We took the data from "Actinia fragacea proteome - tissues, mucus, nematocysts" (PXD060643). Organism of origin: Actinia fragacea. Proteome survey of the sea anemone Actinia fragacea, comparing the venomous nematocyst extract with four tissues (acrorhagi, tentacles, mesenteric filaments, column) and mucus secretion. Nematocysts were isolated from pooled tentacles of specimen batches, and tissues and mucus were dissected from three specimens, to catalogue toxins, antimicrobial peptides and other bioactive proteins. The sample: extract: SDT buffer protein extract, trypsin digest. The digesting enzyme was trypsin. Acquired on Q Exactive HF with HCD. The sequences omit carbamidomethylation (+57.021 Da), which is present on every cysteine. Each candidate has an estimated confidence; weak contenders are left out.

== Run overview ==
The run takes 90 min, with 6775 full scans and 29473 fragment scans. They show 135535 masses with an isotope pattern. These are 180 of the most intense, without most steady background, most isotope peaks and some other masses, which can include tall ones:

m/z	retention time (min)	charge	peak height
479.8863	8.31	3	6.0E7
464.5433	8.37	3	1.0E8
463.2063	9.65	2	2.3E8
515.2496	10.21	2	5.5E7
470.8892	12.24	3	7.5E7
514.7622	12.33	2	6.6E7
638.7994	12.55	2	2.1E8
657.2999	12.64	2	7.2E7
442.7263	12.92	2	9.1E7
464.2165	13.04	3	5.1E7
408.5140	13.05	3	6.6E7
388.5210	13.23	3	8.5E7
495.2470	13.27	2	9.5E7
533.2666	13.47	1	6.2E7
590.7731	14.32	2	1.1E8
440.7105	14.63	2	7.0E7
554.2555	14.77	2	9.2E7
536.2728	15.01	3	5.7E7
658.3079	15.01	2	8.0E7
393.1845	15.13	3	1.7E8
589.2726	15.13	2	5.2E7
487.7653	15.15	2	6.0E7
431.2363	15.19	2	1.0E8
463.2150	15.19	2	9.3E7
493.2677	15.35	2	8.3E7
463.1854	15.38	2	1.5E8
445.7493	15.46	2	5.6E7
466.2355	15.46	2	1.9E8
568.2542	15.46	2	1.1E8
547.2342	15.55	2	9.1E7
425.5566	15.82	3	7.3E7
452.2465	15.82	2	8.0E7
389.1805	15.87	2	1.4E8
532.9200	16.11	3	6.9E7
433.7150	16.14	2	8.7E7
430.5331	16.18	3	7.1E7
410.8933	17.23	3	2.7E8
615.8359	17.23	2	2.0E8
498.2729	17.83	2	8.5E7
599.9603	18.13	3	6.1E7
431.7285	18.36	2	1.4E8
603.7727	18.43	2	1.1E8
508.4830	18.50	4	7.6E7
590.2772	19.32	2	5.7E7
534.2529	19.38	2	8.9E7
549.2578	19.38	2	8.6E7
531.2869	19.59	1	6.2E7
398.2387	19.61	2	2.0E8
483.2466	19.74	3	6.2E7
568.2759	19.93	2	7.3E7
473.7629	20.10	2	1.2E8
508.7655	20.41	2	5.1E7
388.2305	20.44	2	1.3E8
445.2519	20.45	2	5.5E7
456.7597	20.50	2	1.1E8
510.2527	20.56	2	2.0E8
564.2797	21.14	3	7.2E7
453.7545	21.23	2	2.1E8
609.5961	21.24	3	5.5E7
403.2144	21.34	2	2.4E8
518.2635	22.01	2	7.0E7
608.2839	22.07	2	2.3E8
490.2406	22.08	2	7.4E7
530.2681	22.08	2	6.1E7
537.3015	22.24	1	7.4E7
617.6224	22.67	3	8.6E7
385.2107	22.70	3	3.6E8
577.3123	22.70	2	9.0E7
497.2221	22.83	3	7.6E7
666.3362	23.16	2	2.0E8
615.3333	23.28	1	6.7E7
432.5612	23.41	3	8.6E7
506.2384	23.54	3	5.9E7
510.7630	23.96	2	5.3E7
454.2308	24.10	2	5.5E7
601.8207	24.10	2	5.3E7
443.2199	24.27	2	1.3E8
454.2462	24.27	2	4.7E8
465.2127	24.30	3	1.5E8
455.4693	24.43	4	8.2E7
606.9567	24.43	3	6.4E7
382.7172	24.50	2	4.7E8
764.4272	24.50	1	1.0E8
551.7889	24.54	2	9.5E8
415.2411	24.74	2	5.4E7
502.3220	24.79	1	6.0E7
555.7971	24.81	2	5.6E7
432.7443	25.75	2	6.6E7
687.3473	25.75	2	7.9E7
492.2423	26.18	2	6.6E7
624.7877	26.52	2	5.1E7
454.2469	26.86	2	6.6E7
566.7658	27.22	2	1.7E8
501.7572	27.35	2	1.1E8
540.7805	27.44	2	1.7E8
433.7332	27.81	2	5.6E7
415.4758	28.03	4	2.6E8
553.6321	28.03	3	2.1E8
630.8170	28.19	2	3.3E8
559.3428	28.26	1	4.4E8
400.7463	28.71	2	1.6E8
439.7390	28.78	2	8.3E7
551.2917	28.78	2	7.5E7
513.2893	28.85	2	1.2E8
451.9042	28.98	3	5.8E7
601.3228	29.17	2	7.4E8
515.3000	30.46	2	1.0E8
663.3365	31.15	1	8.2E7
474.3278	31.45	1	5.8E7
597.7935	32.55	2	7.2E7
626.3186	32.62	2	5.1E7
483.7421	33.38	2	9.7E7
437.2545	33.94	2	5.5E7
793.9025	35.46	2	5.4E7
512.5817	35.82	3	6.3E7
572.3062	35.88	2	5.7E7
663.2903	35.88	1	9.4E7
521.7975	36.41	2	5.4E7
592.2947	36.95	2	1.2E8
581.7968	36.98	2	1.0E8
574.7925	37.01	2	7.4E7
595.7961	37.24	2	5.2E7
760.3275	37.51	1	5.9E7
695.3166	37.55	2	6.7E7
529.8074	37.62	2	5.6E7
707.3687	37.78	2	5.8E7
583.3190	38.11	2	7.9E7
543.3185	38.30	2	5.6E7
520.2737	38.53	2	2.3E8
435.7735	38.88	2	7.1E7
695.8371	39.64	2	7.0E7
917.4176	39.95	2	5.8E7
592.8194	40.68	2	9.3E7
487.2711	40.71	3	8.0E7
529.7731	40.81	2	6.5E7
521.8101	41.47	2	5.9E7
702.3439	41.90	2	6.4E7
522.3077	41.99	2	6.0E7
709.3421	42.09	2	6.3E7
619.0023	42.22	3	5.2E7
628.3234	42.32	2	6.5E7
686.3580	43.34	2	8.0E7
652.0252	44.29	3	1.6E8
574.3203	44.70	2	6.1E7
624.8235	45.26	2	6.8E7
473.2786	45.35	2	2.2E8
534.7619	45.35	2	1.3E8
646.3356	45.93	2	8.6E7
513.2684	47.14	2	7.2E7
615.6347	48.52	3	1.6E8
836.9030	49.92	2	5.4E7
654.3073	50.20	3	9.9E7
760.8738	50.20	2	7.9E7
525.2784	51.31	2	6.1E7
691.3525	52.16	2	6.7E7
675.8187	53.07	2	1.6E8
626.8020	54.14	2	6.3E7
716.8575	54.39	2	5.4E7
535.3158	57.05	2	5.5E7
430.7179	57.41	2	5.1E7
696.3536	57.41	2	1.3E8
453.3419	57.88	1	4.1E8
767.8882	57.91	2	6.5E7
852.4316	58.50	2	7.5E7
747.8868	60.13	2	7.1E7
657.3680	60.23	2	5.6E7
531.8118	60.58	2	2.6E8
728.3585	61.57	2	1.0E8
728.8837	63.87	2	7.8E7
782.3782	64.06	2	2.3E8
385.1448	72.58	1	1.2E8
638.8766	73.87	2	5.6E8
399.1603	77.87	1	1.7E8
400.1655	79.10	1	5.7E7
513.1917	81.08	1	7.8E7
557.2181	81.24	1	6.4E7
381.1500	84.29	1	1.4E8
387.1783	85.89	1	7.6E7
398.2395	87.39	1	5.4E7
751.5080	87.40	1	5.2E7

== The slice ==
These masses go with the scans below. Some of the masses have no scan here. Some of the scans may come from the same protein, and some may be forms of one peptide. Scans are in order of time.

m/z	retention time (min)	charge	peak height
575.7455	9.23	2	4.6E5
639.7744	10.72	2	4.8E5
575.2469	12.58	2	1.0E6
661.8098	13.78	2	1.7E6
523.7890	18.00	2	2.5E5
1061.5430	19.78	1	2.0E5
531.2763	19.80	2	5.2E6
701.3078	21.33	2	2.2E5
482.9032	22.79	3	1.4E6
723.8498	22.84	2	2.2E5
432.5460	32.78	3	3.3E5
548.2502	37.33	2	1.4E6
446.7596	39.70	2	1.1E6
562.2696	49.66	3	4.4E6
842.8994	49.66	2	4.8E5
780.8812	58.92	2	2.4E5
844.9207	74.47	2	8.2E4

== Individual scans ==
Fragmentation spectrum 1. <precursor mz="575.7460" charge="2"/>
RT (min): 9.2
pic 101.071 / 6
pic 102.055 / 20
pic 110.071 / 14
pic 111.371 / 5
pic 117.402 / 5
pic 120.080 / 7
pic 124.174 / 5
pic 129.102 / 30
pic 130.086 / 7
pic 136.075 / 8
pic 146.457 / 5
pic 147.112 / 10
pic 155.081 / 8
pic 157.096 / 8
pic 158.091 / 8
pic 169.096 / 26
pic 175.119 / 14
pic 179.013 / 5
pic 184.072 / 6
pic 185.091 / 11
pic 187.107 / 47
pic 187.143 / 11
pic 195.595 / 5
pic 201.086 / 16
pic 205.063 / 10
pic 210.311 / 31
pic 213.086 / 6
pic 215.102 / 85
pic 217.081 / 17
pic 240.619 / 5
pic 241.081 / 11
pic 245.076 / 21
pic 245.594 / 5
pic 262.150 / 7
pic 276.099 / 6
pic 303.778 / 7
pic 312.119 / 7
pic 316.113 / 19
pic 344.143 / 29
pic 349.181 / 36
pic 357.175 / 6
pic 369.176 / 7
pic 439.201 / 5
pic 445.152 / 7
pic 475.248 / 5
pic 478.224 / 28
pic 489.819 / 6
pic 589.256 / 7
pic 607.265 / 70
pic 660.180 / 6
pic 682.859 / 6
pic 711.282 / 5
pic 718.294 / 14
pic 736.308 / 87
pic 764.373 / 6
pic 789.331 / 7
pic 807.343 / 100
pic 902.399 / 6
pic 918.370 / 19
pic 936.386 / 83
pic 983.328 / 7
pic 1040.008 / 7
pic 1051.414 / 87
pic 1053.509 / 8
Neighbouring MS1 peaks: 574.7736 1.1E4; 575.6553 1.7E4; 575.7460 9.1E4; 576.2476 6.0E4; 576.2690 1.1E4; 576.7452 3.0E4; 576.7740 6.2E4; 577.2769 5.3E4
Assigned peaks:
102.055: immonium E
158.091: y1-NH3
175.119: y1
187.107: a2
201.086: internal EA
215.102: b2
217.081: internal ES
245.076: internal DE
262.150: y2
316.113: internal DEA
344.143: b3
349.181: y3
445.152: internal DEAE
478.224: y4
589.256: y5-H2O
607.265: y5
718.294: y6-H2O
736.308: y6
789.331: y7-H2O
807.343: y7
918.370: y8-H2O
936.386: y8
1051.414: y9
Candidate: VDEAEEESSR, probability 0.99
From: Myosin-10-like (LOC116307794, A0A6P8J216, Actinia tenebrosa)

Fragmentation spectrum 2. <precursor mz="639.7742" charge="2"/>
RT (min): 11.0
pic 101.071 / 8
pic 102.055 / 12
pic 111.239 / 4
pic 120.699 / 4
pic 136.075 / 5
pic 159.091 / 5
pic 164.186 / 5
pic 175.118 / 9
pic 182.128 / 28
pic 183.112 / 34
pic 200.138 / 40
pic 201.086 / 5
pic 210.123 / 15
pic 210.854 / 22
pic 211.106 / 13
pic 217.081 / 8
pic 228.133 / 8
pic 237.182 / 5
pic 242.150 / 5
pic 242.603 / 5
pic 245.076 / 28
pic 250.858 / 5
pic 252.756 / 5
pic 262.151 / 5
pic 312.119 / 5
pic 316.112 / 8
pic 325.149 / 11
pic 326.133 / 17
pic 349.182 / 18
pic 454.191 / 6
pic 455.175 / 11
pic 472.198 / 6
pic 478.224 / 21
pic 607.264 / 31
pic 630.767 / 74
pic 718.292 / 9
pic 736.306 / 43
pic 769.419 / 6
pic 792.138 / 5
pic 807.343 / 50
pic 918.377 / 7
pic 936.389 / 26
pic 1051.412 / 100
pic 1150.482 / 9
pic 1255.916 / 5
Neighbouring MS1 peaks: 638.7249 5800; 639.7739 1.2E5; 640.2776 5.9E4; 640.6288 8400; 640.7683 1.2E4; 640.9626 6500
Against scan 1, the neutral mass is about 128.06 Da heavier. Recurring here: scan 1's y2, y3, y4, y5, y6, y7, y8 and y9. Shifted by that mass: scan 1's b3 to 472.198 (b4 here).
Assigned peaks:
101.071: a1
102.055: immonium E
175.118: y1
200.138: a2
201.086: internal EA
210.123: b2-H2O
211.106: b2-NH3
217.081: internal ES
228.133: b2
245.076: internal DE
262.151: y2
316.112: internal DEA
325.149: b3-H2O
326.133: b3-NH3
349.182: y3
454.191: b4-H2O
455.175: b4-NH3
472.198: b4
478.224: y4
607.264: y5
630.767: prec-H2O++
718.292: y6-H2O
736.306: y6
807.343: y7
918.377: y8-H2O
936.389: y8
1051.412: y9
1150.482: y10
Candidate: QVDEAEEESSR, probability 0.99
From: Myosin-10-like (LOC116307794, A0A6P8J216, Actinia tenebrosa)

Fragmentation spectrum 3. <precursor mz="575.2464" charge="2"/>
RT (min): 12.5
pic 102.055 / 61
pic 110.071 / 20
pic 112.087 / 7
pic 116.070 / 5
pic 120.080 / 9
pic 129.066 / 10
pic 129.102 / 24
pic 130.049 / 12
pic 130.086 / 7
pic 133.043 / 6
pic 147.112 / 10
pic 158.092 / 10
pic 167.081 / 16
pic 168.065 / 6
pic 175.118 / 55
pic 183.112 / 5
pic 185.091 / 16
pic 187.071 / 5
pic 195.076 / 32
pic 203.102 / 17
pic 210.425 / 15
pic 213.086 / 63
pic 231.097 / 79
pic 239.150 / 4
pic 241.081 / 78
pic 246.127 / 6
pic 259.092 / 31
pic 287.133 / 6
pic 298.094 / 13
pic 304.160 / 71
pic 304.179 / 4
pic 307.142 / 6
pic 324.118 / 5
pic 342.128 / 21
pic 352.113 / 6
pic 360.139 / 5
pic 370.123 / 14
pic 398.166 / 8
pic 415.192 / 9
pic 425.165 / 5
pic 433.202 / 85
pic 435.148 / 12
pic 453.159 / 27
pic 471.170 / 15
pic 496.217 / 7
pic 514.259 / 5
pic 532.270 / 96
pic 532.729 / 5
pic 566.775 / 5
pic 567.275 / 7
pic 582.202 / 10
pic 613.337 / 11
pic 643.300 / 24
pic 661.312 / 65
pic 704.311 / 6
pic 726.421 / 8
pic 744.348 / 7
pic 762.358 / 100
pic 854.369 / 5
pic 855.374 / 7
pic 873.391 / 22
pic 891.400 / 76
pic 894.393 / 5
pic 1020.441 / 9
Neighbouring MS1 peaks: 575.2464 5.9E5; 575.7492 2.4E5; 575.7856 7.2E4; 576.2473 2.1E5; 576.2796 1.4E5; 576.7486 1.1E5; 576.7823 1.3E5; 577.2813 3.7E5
Assigned peaks:
102.055: a1
112.087: immonium R-NH3
158.092: y1-NH3
175.118: y1
231.097: a2
241.081: b2-H2O
259.092: b2
287.133: y2-NH3
304.160: y2
360.139: a3
370.123: b3-H2O
415.192: y3-H2O
433.202: y3
471.170: b4-H2O
514.259: y4-H2O
532.270: y4
643.300: y5-H2O
661.312: y5
744.348: y6-H2O
762.358: y6
873.391: y7-H2O
891.400: y7
1020.441: y8
Candidate: EEETEVEER, probability 0.99
From: Titin-like (LOC116304391, A0A6P8ISM0, Actinia tenebrosa)

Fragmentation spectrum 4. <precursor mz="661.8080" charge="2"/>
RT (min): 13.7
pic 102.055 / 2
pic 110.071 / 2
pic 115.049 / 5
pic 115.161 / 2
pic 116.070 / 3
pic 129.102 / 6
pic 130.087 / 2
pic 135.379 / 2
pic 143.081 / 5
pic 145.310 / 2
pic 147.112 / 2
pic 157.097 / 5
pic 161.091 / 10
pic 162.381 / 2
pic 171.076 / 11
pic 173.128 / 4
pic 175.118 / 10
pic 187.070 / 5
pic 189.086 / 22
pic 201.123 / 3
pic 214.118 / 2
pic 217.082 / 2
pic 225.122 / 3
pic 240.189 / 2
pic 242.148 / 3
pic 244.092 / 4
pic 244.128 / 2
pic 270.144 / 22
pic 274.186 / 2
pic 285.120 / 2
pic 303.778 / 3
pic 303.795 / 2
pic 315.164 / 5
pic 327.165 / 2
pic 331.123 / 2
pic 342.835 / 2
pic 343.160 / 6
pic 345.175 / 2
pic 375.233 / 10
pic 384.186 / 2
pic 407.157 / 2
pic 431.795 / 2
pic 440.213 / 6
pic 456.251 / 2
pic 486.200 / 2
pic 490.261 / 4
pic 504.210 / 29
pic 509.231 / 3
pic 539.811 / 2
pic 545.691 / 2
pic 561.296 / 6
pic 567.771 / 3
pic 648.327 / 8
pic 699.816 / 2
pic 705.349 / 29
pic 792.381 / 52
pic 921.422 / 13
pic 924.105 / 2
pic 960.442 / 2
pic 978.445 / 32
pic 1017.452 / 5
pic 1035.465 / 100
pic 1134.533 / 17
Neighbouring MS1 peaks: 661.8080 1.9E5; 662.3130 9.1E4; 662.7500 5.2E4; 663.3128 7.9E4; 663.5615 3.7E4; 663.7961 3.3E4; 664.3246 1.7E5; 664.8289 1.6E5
Assigned peaks:
102.055: immonium E
115.049: internal GG
129.102: internal VG-CO
157.097: internal VG
161.091: a2
171.076: b2-H2O
173.128: internal TV-CO
175.118: y1
187.070: internal GE
189.086: b2
201.123: internal TV
214.118: internal VGG
217.082: internal ES
244.092: internal GGE
270.144: b3-H2O
274.186: y2
315.164: internal TVGG
327.165: b4-H2O
331.123: internal GGES
343.160: internal VGGE
345.175: b4
375.233: y3
384.186: b5-H2O
490.261: y4
509.231: y11-H2O++
561.296: y5
567.771: y12++
648.327: y6
705.349: y7
792.381: y8
921.422: y9
960.442: y10-H2O
978.445: y10
1017.452: y11-H2O
1035.465: y11
1134.533: y12
Candidate: STVGGESGSADTVR, probability 0.99
From: Catalase (LOC116300772, A0A6P8IFP3, Actinia tenebrosa)

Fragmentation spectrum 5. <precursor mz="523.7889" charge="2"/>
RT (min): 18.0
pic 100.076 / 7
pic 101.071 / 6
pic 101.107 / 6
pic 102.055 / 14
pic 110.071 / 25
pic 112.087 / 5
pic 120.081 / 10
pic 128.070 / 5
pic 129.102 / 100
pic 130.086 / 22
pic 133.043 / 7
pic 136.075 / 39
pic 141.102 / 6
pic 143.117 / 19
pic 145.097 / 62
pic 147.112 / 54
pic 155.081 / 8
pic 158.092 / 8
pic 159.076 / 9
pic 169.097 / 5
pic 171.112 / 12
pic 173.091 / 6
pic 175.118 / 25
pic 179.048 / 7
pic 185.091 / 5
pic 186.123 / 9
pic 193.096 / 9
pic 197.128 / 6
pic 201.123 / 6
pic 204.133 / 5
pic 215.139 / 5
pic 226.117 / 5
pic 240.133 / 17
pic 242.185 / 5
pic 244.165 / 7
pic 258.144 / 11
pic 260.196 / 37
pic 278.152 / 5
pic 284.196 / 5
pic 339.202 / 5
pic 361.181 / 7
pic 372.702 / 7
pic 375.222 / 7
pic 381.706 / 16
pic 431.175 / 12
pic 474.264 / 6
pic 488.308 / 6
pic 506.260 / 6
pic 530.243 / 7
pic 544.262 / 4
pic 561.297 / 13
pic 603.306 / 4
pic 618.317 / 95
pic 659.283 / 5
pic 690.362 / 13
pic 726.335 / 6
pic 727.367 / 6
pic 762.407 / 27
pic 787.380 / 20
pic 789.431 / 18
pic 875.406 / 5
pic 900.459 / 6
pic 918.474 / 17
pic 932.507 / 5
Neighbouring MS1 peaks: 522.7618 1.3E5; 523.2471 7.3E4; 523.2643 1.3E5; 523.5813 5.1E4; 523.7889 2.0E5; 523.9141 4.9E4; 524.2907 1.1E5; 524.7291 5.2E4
Assigned peaks:
101.107: a1
102.055: immonium E
129.102: y1-H2O
130.086: y1-NH3
147.112: y1
240.133: b2-H2O
242.185: y2-H2O
258.144: b2
260.196: y2
339.202: b3-H2O
375.222: y3
431.175: internal EVSD
488.308: y4
690.362: y6
787.380: b7
789.431: y7
900.459: b8
918.474: y8
Candidate: KEVSDLDIK, probability 0.99
From: Titin-like (LOC116304391, A0A6P8ISM0, Actinia tenebrosa)

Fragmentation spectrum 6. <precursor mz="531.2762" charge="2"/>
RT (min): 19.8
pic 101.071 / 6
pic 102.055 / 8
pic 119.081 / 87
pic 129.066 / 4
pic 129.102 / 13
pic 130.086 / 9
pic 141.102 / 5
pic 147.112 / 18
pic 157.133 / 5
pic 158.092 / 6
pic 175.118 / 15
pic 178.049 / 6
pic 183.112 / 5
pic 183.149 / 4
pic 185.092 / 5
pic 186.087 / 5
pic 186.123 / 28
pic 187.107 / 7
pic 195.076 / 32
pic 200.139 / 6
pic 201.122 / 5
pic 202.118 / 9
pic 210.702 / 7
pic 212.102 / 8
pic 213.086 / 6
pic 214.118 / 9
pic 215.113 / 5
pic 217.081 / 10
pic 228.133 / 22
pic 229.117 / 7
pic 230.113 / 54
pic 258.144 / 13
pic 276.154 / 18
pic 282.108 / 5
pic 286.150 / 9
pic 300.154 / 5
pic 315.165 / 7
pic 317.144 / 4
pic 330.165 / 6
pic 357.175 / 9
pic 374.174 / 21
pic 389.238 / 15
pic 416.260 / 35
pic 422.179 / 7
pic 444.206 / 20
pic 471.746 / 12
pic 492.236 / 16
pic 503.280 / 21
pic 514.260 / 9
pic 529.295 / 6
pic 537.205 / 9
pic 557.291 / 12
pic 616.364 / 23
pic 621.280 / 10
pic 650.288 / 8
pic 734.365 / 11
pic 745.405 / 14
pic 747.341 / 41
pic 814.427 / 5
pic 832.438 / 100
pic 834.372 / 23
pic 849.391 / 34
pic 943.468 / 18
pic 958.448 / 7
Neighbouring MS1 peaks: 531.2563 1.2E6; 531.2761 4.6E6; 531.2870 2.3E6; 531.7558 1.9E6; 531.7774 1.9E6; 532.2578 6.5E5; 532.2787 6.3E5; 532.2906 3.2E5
Assigned peaks:
101.071: immonium Q
102.055: immonium E
129.102: y1-H2O
130.086: y1-NH3
147.112: y1
202.118: a2
212.102: b2-H2O
213.086: b2-NH3
230.113: b2
258.144: y2-H2O
276.154: y2
317.144: b3
330.165: internal SEL
357.175: internal ELN
389.238: y3
444.206: internal SELN
471.746: y8-H2O++
503.280: y4
616.364: y5
745.405: y6
814.427: y7-H2O
832.438: y7
943.468: y8-NH3
Candidate: TQSELNIEK, probability 0.99
From: Myosin-10-like (LOC116307794, A0A6P8J216, Actinia tenebrosa)

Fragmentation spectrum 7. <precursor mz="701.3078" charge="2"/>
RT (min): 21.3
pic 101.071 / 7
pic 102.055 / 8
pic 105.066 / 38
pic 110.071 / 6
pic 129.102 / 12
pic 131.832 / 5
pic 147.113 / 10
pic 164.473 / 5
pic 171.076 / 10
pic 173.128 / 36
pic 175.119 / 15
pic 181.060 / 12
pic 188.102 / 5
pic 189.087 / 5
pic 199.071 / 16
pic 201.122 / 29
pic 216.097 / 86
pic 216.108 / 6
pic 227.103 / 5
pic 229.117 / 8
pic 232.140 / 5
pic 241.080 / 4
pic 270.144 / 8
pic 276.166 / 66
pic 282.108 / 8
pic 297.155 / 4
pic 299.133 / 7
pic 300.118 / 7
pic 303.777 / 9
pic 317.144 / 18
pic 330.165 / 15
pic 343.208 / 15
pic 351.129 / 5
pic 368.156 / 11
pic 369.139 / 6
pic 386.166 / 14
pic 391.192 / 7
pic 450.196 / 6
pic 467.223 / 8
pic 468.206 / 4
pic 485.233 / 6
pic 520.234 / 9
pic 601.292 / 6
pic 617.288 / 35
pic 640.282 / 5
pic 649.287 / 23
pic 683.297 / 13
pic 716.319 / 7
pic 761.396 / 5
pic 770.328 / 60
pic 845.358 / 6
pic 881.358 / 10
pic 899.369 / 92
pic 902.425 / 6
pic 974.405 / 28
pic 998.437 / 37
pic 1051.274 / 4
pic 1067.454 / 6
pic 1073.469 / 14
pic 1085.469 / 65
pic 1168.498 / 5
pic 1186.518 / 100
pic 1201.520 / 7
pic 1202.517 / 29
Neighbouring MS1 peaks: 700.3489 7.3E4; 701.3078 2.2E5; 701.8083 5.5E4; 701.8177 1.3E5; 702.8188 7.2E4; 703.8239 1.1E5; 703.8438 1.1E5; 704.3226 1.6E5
Assigned peaks:
101.071: immonium Q
102.055: immonium E
171.076: internal TS-H2O
175.119: y1
188.102: a2
189.087: internal TS
199.071: b2-NH3
201.122: internal VE-CO
216.097: b2
229.117: internal VE
276.166: y2
299.133: b3-H2O
300.118: b3-NH3
317.144: b3
386.166: b4-H2O
391.192: y3
485.233: b5-H2O
520.234: y4
683.297: y5
770.328: y6
881.358: y7-H2O
899.369: y7
998.437: y8
1067.454: y9-H2O
1085.469: y9
1168.498: y10-H2O
1186.518: y10
Candidate: SQTSVESYEDTR, probability 0.99
From: Titin-like (LOC116304391, A0A6P8ISM0, Actinia tenebrosa)

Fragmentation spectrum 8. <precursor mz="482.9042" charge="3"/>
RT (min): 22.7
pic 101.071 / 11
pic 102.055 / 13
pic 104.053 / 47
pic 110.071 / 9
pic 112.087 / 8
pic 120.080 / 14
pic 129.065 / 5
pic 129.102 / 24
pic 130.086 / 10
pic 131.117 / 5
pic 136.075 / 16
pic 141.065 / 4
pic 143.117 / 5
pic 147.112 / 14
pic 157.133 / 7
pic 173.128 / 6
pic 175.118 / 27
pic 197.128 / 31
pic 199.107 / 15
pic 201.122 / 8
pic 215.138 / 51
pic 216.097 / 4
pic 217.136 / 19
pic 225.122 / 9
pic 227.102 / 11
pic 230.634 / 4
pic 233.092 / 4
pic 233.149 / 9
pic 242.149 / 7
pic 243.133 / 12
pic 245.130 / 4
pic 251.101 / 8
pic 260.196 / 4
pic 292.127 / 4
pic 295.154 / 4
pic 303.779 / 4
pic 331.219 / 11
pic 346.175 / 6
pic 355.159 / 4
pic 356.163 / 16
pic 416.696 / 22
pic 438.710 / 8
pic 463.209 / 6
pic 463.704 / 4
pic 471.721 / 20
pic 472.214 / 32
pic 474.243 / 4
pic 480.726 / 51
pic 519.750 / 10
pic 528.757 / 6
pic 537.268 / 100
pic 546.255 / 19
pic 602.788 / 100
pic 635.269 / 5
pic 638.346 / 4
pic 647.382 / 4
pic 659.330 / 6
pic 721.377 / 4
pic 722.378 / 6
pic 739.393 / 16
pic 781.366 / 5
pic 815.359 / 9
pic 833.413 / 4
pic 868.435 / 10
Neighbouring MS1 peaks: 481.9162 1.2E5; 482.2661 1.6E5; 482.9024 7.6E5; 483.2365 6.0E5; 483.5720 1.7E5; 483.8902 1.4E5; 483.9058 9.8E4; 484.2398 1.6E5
Assigned peaks:
101.071: immonium Q
102.055: a1
104.053: immonium M
112.087: immonium R-NH3
175.118: y1
215.138: a2
217.136: internal LM-CO
225.122: b2-H2O
230.634: y3++
242.149: internal LQ
243.133: b2
245.130: internal LM
295.154: y4++
331.219: y2
346.175: a3
356.163: b3-H2O
416.696: y6++
471.721: y7-H2O++
472.214: y7-NH3++
480.726: y7++
528.757: y8-NH3++
537.268: y8++
602.788: y9++
659.330: y10++
815.359: y6-NH3
Candidate: ELMLQNEEERR, probability 0.99
From: Myosin-10-like (LOC116307794, A0A6P8J216, Actinia tenebrosa)

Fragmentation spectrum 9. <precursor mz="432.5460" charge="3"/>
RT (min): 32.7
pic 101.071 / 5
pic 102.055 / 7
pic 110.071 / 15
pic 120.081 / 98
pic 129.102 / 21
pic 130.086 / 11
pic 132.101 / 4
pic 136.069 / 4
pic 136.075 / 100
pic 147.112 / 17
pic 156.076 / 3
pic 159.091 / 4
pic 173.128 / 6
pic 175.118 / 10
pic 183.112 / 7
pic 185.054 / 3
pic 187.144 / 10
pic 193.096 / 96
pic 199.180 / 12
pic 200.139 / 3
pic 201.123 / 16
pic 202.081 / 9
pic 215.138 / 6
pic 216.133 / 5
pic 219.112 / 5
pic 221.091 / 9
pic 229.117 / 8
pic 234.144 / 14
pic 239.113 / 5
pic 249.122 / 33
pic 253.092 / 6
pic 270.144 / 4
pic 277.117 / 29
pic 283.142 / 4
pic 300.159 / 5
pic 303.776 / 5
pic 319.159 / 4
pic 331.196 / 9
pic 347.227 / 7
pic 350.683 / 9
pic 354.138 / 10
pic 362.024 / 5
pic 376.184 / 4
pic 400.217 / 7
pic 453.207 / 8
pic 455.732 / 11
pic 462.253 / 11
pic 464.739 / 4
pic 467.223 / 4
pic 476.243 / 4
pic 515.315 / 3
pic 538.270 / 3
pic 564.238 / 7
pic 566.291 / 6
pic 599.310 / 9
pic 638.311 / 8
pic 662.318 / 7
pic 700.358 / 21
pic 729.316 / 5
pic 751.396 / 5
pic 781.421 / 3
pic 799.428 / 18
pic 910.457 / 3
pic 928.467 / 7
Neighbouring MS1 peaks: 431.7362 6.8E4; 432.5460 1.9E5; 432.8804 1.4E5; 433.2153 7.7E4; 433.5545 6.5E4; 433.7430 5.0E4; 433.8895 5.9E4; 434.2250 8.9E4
Assigned peaks:
102.055: immonium E
110.071: immonium H
120.081: immonium F
129.102: y1-H2O
130.086: y1-NH3
136.075: immonium Y
147.112: y1
173.128: internal VT-CO
183.112: internal VT-H2O
193.096: a2
201.123: internal VT
216.133: y2-H2O
221.091: b2
229.117: internal EV
234.144: y2
239.113: internal TH
249.122: internal FE-CO
253.092: internal HD
277.117: internal FE
300.159: y5++
347.227: y3
350.683: y6++
354.138: internal THD
376.184: internal FEV
400.217: y7++
453.207: internal VTHD
455.732: y8-H2O++
462.253: y4
464.739: y8++
467.223: internal EVTH
538.270: y9++
599.310: y5
700.358: y6
781.421: y7-H2O
799.428: y7
910.457: y8-H2O
928.467: y8
Candidate: GYFEVTHDISK, probability 0.99
From: Catalase (LOC116300772, A0A6P8IFP3, Actinia tenebrosa)

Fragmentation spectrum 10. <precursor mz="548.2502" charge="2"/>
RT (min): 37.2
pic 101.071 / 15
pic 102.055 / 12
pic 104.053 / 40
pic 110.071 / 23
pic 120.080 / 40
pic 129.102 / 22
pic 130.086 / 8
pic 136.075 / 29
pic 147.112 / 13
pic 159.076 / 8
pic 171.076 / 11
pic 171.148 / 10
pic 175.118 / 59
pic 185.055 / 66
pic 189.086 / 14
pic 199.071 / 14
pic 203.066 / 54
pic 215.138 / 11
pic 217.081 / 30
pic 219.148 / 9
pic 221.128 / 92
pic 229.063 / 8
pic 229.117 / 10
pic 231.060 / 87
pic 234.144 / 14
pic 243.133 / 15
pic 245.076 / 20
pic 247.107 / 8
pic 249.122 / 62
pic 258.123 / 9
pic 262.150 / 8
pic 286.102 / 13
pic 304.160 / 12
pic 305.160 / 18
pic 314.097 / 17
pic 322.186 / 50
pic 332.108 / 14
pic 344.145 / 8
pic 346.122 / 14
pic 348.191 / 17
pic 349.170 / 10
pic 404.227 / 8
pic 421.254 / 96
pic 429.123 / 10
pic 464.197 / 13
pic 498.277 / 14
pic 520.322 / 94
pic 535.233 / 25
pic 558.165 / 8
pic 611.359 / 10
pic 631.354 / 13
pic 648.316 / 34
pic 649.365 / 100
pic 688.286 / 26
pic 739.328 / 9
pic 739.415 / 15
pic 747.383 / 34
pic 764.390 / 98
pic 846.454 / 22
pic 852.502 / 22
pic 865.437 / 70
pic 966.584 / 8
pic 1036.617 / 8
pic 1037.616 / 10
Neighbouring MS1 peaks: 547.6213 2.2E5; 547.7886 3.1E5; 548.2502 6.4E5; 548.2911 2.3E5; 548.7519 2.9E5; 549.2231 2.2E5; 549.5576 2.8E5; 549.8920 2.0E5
Assigned peaks:
102.055: immonium E
120.080: immonium F
175.118: y1
189.086: internal DT-CO
199.071: internal DT-H2O
203.066: a2
217.081: internal DT
229.117: internal EV
231.060: b2
245.076: internal DE
305.160: y2-NH3
314.097: b3-H2O
322.186: y2
332.108: b3
344.145: internal DEV
346.122: internal TDE
404.227: y3-NH3
421.254: y3
429.123: b4-H2O
520.322: y4
558.165: b5-H2O
631.354: y5-H2O
649.365: y5
764.390: y6
865.437: y7
Candidate: DDTDEVVFR, probability 0.99
From: Titin-like (LOC116304391, A0A6P8ISM0, Actinia tenebrosa)

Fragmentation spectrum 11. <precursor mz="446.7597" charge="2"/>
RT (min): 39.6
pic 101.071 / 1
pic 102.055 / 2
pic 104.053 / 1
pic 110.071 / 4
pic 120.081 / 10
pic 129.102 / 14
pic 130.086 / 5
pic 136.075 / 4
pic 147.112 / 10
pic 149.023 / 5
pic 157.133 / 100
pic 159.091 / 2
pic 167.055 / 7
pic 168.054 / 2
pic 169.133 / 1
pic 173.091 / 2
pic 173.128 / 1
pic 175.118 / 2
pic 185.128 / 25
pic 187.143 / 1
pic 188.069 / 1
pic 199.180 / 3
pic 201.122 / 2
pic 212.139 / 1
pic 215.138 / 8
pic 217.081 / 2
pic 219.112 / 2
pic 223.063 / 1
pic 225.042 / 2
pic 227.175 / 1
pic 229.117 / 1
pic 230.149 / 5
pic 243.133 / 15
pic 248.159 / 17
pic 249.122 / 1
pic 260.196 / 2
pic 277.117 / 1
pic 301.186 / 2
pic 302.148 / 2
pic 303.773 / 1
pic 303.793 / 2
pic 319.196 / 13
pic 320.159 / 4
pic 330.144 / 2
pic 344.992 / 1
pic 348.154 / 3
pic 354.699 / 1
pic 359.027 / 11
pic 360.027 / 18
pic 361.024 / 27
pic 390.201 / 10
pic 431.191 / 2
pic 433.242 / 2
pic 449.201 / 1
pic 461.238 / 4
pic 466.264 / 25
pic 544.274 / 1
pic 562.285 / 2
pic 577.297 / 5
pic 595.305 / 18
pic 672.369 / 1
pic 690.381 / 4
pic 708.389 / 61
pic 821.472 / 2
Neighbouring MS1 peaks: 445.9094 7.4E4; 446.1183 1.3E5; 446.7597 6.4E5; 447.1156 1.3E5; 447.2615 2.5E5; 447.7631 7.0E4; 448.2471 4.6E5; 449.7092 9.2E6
Assigned peaks:
102.055: immonium E
120.081: immonium F
129.102: y1-H2O
130.086: y1-NH3
147.112: y1
157.133: a2
173.091: internal AT
185.128: b2
199.180: internal IL-CO
215.138: internal LE-CO
219.112: internal FA
227.175: internal IL
230.149: y2-H2O
243.133: internal LE
248.159: y2
249.122: internal EF-CO
277.117: internal EF
301.186: y3-H2O
302.148: internal FAT-H2O
319.196: y3
320.159: internal FAT
330.144: internal EFA-H2O
348.154: internal EFA
354.699: y6++
390.201: internal LEF
449.201: internal EFAT
461.238: internal LEFA
466.264: y4
577.297: y5-H2O
595.305: y5
690.381: y6-H2O
708.389: y6
821.472: y7
Candidate: AILEFATK, probability 0.99
From: Uncharacterized protein LOC116293739 (LOC116293739, A0A6P8HWM3, Actinia tenebrosa)

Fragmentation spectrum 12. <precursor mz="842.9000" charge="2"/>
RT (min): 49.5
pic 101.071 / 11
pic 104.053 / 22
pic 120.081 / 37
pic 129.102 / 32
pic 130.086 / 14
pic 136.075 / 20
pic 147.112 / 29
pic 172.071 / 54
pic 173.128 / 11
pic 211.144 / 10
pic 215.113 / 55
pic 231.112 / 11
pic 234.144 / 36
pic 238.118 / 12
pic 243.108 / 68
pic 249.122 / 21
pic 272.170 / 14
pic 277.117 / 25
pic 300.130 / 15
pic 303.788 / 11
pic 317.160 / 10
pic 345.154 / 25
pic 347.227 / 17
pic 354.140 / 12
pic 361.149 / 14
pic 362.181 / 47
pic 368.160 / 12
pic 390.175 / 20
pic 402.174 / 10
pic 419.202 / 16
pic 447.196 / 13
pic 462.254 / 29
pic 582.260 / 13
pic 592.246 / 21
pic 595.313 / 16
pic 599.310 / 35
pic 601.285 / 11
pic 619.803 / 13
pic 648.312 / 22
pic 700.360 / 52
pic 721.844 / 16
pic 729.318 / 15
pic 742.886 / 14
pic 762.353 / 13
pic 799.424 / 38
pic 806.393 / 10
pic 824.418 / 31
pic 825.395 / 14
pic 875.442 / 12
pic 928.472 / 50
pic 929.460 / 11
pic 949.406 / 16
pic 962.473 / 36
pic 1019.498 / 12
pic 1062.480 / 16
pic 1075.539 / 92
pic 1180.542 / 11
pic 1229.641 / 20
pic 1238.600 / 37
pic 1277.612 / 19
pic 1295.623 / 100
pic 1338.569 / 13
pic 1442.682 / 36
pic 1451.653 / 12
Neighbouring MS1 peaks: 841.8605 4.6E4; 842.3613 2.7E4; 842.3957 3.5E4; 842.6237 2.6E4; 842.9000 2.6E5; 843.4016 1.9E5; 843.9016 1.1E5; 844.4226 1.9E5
Compared with scan 9, the neutral mass is about 389.17 Da heavier. Shared peaks include that scan's y1, y2, y3, y4, y5, y6, y7 and y8.
Assigned peaks:
120.081: immonium F
129.102: y1-H2O
130.086: y1-NH3
136.075: immonium Y
147.112: y1
172.071: b3
215.113: a4
234.144: y2
243.108: b4
249.122: internal FE-CO
277.117: internal FE
347.227: y3
354.140: internal THD
362.181: a5
368.160: internal FGY
390.175: b5
419.202: a6
447.196: b6
462.254: y4
592.246: b7-H2O
599.310: y5
619.803: y10++
648.312: y11++
700.360: y6
721.844: y12++
799.424: y7
928.472: y8
1075.539: y9
1238.600: y10
1277.612: y11-H2O
1295.623: y11
1338.569: b13
1442.682: y12
1451.653: b14
Candidate: GGGAFGYFEVTHDISK, probability 0.99
From: Catalase (LOC116300772, A0A6P8IFP3, Actinia tenebrosa)

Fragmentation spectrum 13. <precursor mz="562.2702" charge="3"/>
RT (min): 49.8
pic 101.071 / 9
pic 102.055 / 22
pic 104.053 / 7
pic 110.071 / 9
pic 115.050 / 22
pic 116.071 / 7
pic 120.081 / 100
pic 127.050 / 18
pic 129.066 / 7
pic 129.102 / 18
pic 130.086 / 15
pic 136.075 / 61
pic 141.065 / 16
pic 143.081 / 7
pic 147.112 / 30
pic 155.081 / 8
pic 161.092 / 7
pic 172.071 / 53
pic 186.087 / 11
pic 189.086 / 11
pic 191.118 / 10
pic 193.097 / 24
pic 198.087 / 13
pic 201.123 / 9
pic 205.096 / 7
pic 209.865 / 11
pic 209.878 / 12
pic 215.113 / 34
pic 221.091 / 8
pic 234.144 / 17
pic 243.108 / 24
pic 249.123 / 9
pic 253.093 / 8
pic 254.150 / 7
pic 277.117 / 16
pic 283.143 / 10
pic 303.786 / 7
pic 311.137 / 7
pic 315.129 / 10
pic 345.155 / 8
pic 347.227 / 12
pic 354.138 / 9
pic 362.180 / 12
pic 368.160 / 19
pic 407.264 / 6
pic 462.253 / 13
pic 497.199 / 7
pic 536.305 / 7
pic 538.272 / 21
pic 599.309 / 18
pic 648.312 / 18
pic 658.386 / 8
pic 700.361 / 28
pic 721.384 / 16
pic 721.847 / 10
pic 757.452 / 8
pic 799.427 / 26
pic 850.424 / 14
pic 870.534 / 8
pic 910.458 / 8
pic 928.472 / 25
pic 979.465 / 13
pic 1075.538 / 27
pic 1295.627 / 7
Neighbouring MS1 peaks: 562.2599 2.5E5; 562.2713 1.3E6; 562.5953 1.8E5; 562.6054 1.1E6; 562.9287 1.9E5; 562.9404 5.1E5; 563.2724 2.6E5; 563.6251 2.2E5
Same neutral mass as scan 12, in a different charge state and at about the same time. Shared peaks include scan 12's y5, y6, y7, y8, y9, y11, y11++ and y12++.
Assigned peaks:
101.071: internal GA-CO
102.055: immonium E
110.071: immonium H
115.050: b2
120.081: immonium F
129.066: internal GA
129.102: y1-H2O
130.086: y1-NH3
136.075: immonium Y
147.112: y1
172.071: b3
186.087: internal GGA
193.097: internal GY-CO
201.123: internal VT
205.096: internal FG
215.113: a4
221.091: internal GY
234.144: y2
243.108: b4
249.123: internal FE-CO
253.093: internal HD
277.117: internal FE
283.143: internal YF-CO
311.137: internal YF
347.227: y3
354.138: internal THD
368.160: internal FGY
462.253: y4
497.199: internal GYFE
538.272: y9++
599.309: y5
648.312: y11++
700.361: y6
721.847: y12++
799.427: y7
910.458: y8-H2O
928.472: y8
1075.538: y9
1295.627: y11
Candidate: GGGAFGYFEVTHDISK, probability 0.99
From: Catalase (LOC116300772, A0A6P8IFP3, Actinia tenebrosa)

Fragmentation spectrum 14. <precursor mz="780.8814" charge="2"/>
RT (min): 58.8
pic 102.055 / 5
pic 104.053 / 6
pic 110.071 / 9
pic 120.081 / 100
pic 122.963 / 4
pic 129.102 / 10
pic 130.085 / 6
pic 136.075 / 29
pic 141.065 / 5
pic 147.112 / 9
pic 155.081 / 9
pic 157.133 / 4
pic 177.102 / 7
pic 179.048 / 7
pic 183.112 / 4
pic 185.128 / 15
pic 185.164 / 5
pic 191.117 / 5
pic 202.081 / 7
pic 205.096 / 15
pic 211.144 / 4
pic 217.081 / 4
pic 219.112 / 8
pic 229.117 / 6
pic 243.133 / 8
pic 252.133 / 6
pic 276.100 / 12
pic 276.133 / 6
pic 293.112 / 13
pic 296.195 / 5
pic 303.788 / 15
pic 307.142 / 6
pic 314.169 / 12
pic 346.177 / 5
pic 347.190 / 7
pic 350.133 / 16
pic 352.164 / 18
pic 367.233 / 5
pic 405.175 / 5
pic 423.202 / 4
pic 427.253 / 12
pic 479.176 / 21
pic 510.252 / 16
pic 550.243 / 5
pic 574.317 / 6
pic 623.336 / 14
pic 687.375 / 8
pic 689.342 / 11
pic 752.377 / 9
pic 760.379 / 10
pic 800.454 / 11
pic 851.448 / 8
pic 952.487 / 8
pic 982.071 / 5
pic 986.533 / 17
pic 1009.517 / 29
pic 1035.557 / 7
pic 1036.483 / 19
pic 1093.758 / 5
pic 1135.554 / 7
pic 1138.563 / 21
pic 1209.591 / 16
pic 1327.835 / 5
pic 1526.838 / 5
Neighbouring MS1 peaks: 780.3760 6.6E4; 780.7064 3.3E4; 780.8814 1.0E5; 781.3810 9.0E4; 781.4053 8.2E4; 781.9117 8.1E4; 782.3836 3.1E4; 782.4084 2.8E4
Assigned peaks:
102.055: immonium E
120.081: immonium F
129.102: y1-H2O
130.085: y1-NH3
136.075: immonium Y
147.112: y1
177.102: a2
191.117: internal FA-CO
205.096: b2
219.112: internal FA
229.117: internal VE
243.133: internal EL
276.133: internal GFA
347.190: y3
352.164: b3
405.175: internal GFAE
423.202: b4
510.252: y4
623.336: y5
752.377: y6
851.448: y7
952.487: y8
1009.517: y9
1138.563: y10
1209.591: y11
Candidate: FGFAEGTVELYAEK, probability 0.99
From: 40S ribosomal protein S3 (LOC116301252, A0A6P8IHX1, Actinia tenebrosa)

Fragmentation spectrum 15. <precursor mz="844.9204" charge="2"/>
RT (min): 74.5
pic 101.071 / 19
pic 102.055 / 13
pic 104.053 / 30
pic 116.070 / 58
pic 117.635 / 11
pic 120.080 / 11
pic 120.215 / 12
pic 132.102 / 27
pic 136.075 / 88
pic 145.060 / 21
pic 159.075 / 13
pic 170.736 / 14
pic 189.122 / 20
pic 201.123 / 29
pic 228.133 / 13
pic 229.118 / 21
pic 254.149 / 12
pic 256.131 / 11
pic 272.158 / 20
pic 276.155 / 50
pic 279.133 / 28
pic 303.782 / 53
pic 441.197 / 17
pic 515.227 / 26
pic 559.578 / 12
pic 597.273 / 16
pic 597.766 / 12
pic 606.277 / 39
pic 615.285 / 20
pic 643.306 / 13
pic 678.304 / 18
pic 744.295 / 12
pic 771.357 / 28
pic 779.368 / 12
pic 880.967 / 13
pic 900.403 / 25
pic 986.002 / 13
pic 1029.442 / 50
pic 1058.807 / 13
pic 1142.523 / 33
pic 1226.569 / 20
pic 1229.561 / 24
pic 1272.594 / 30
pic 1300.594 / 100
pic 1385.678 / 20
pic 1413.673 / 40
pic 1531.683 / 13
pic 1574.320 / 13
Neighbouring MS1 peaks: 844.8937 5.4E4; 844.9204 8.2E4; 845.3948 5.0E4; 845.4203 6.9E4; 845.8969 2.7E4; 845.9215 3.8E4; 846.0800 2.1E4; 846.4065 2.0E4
Assigned peaks:
101.071: immonium Q
102.055: a1
132.102: y1
145.060: internal SG
159.075: internal SA
189.122: y2
201.123: internal LS
254.149: internal LSA-H2O
272.158: internal LSA
276.155: y3
515.227: b8++
606.277: b10-H2O++
615.285: b10++
643.306: b5
771.357: b6
779.368: b14++
900.403: b7
1029.442: b8
1142.523: b9
1229.561: b10
1272.594: a11
1300.594: b11
1385.678: y13-H2O
1413.673: b12
Candidate: ERDELQEELSAISGL, probability 0.99
From: Myosin-10-like (LOC116307794, A0A6P8J216, Actinia tenebrosa)

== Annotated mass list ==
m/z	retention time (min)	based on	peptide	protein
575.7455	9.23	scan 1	VDEAEEESSR	Myosin-10-like (A0A6P8J216)
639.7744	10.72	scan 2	QVDEAEEESSR	Myosin-10-like (A0A6P8J216)
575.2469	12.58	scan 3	EEETEVEER	Titin-like (A0A6P8ISM0)
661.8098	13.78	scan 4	STVGGESGSADTVR	Catalase (A0A6P8IFP3)
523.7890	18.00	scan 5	KEVSDLDIK	Titin-like (A0A6P8ISM0)
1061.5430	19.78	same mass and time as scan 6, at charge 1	TQSELNIEK	Myosin-10-like (A0A6P8J216)
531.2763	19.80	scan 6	TQSELNIEK	Myosin-10-like (A0A6P8J216)
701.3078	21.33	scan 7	SQTSVESYEDTR	Titin-like (A0A6P8ISM0)
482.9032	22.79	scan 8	ELMLQNEEERR	Myosin-10-like (A0A6P8J216)
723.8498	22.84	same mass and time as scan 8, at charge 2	ELMLQNEEERR	Myosin-10-like (A0A6P8J216)
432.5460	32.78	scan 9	GYFEVTHDISK	Catalase (A0A6P8IFP3)
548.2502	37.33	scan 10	DDTDEVVFR	Titin-like (A0A6P8ISM0)
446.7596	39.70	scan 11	AILEFATK	Uncharacterized protein LOC116293739 (A0A6P8HWM3)
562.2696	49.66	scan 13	GGGAFGYFEVTHDISK	Catalase (A0A6P8IFP3)
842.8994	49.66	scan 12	GGGAFGYFEVTHDISK	Catalase (A0A6P8IFP3)
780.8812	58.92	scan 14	FGFAEGTVELYAEK	40S ribosomal protein S3 (A0A6P8IHX1)
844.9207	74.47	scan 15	ERDELQEELSAISGL	Myosin-10-like (A0A6P8J216)

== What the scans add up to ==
- Scans 1, 2, 6, 8 and 15: 5 peptides of Myosin-10-like (LOC116307794, A0A6P8J216, Actinia tenebrosa). These scans cover residues 1697-1711, 1738-1746, 1841-1851 and 1873-1883 of its 1961 residues.
- Scans 3, 5, 7 and 10: 4 peptides of Titin-like (LOC116304391, A0A6P8ISM0, Actinia tenebrosa). These scans cover residues 90-101, 475-483, 1068-1076 and 1194-1202 of its 1627 residues.
- Scans 4, 9, 12 and 13: 3 peptides of Catalase (LOC116300772, A0A6P8IFP3, Actinia tenebrosa). These scans cover residues 75-90 and 111-124 of its 509 residues.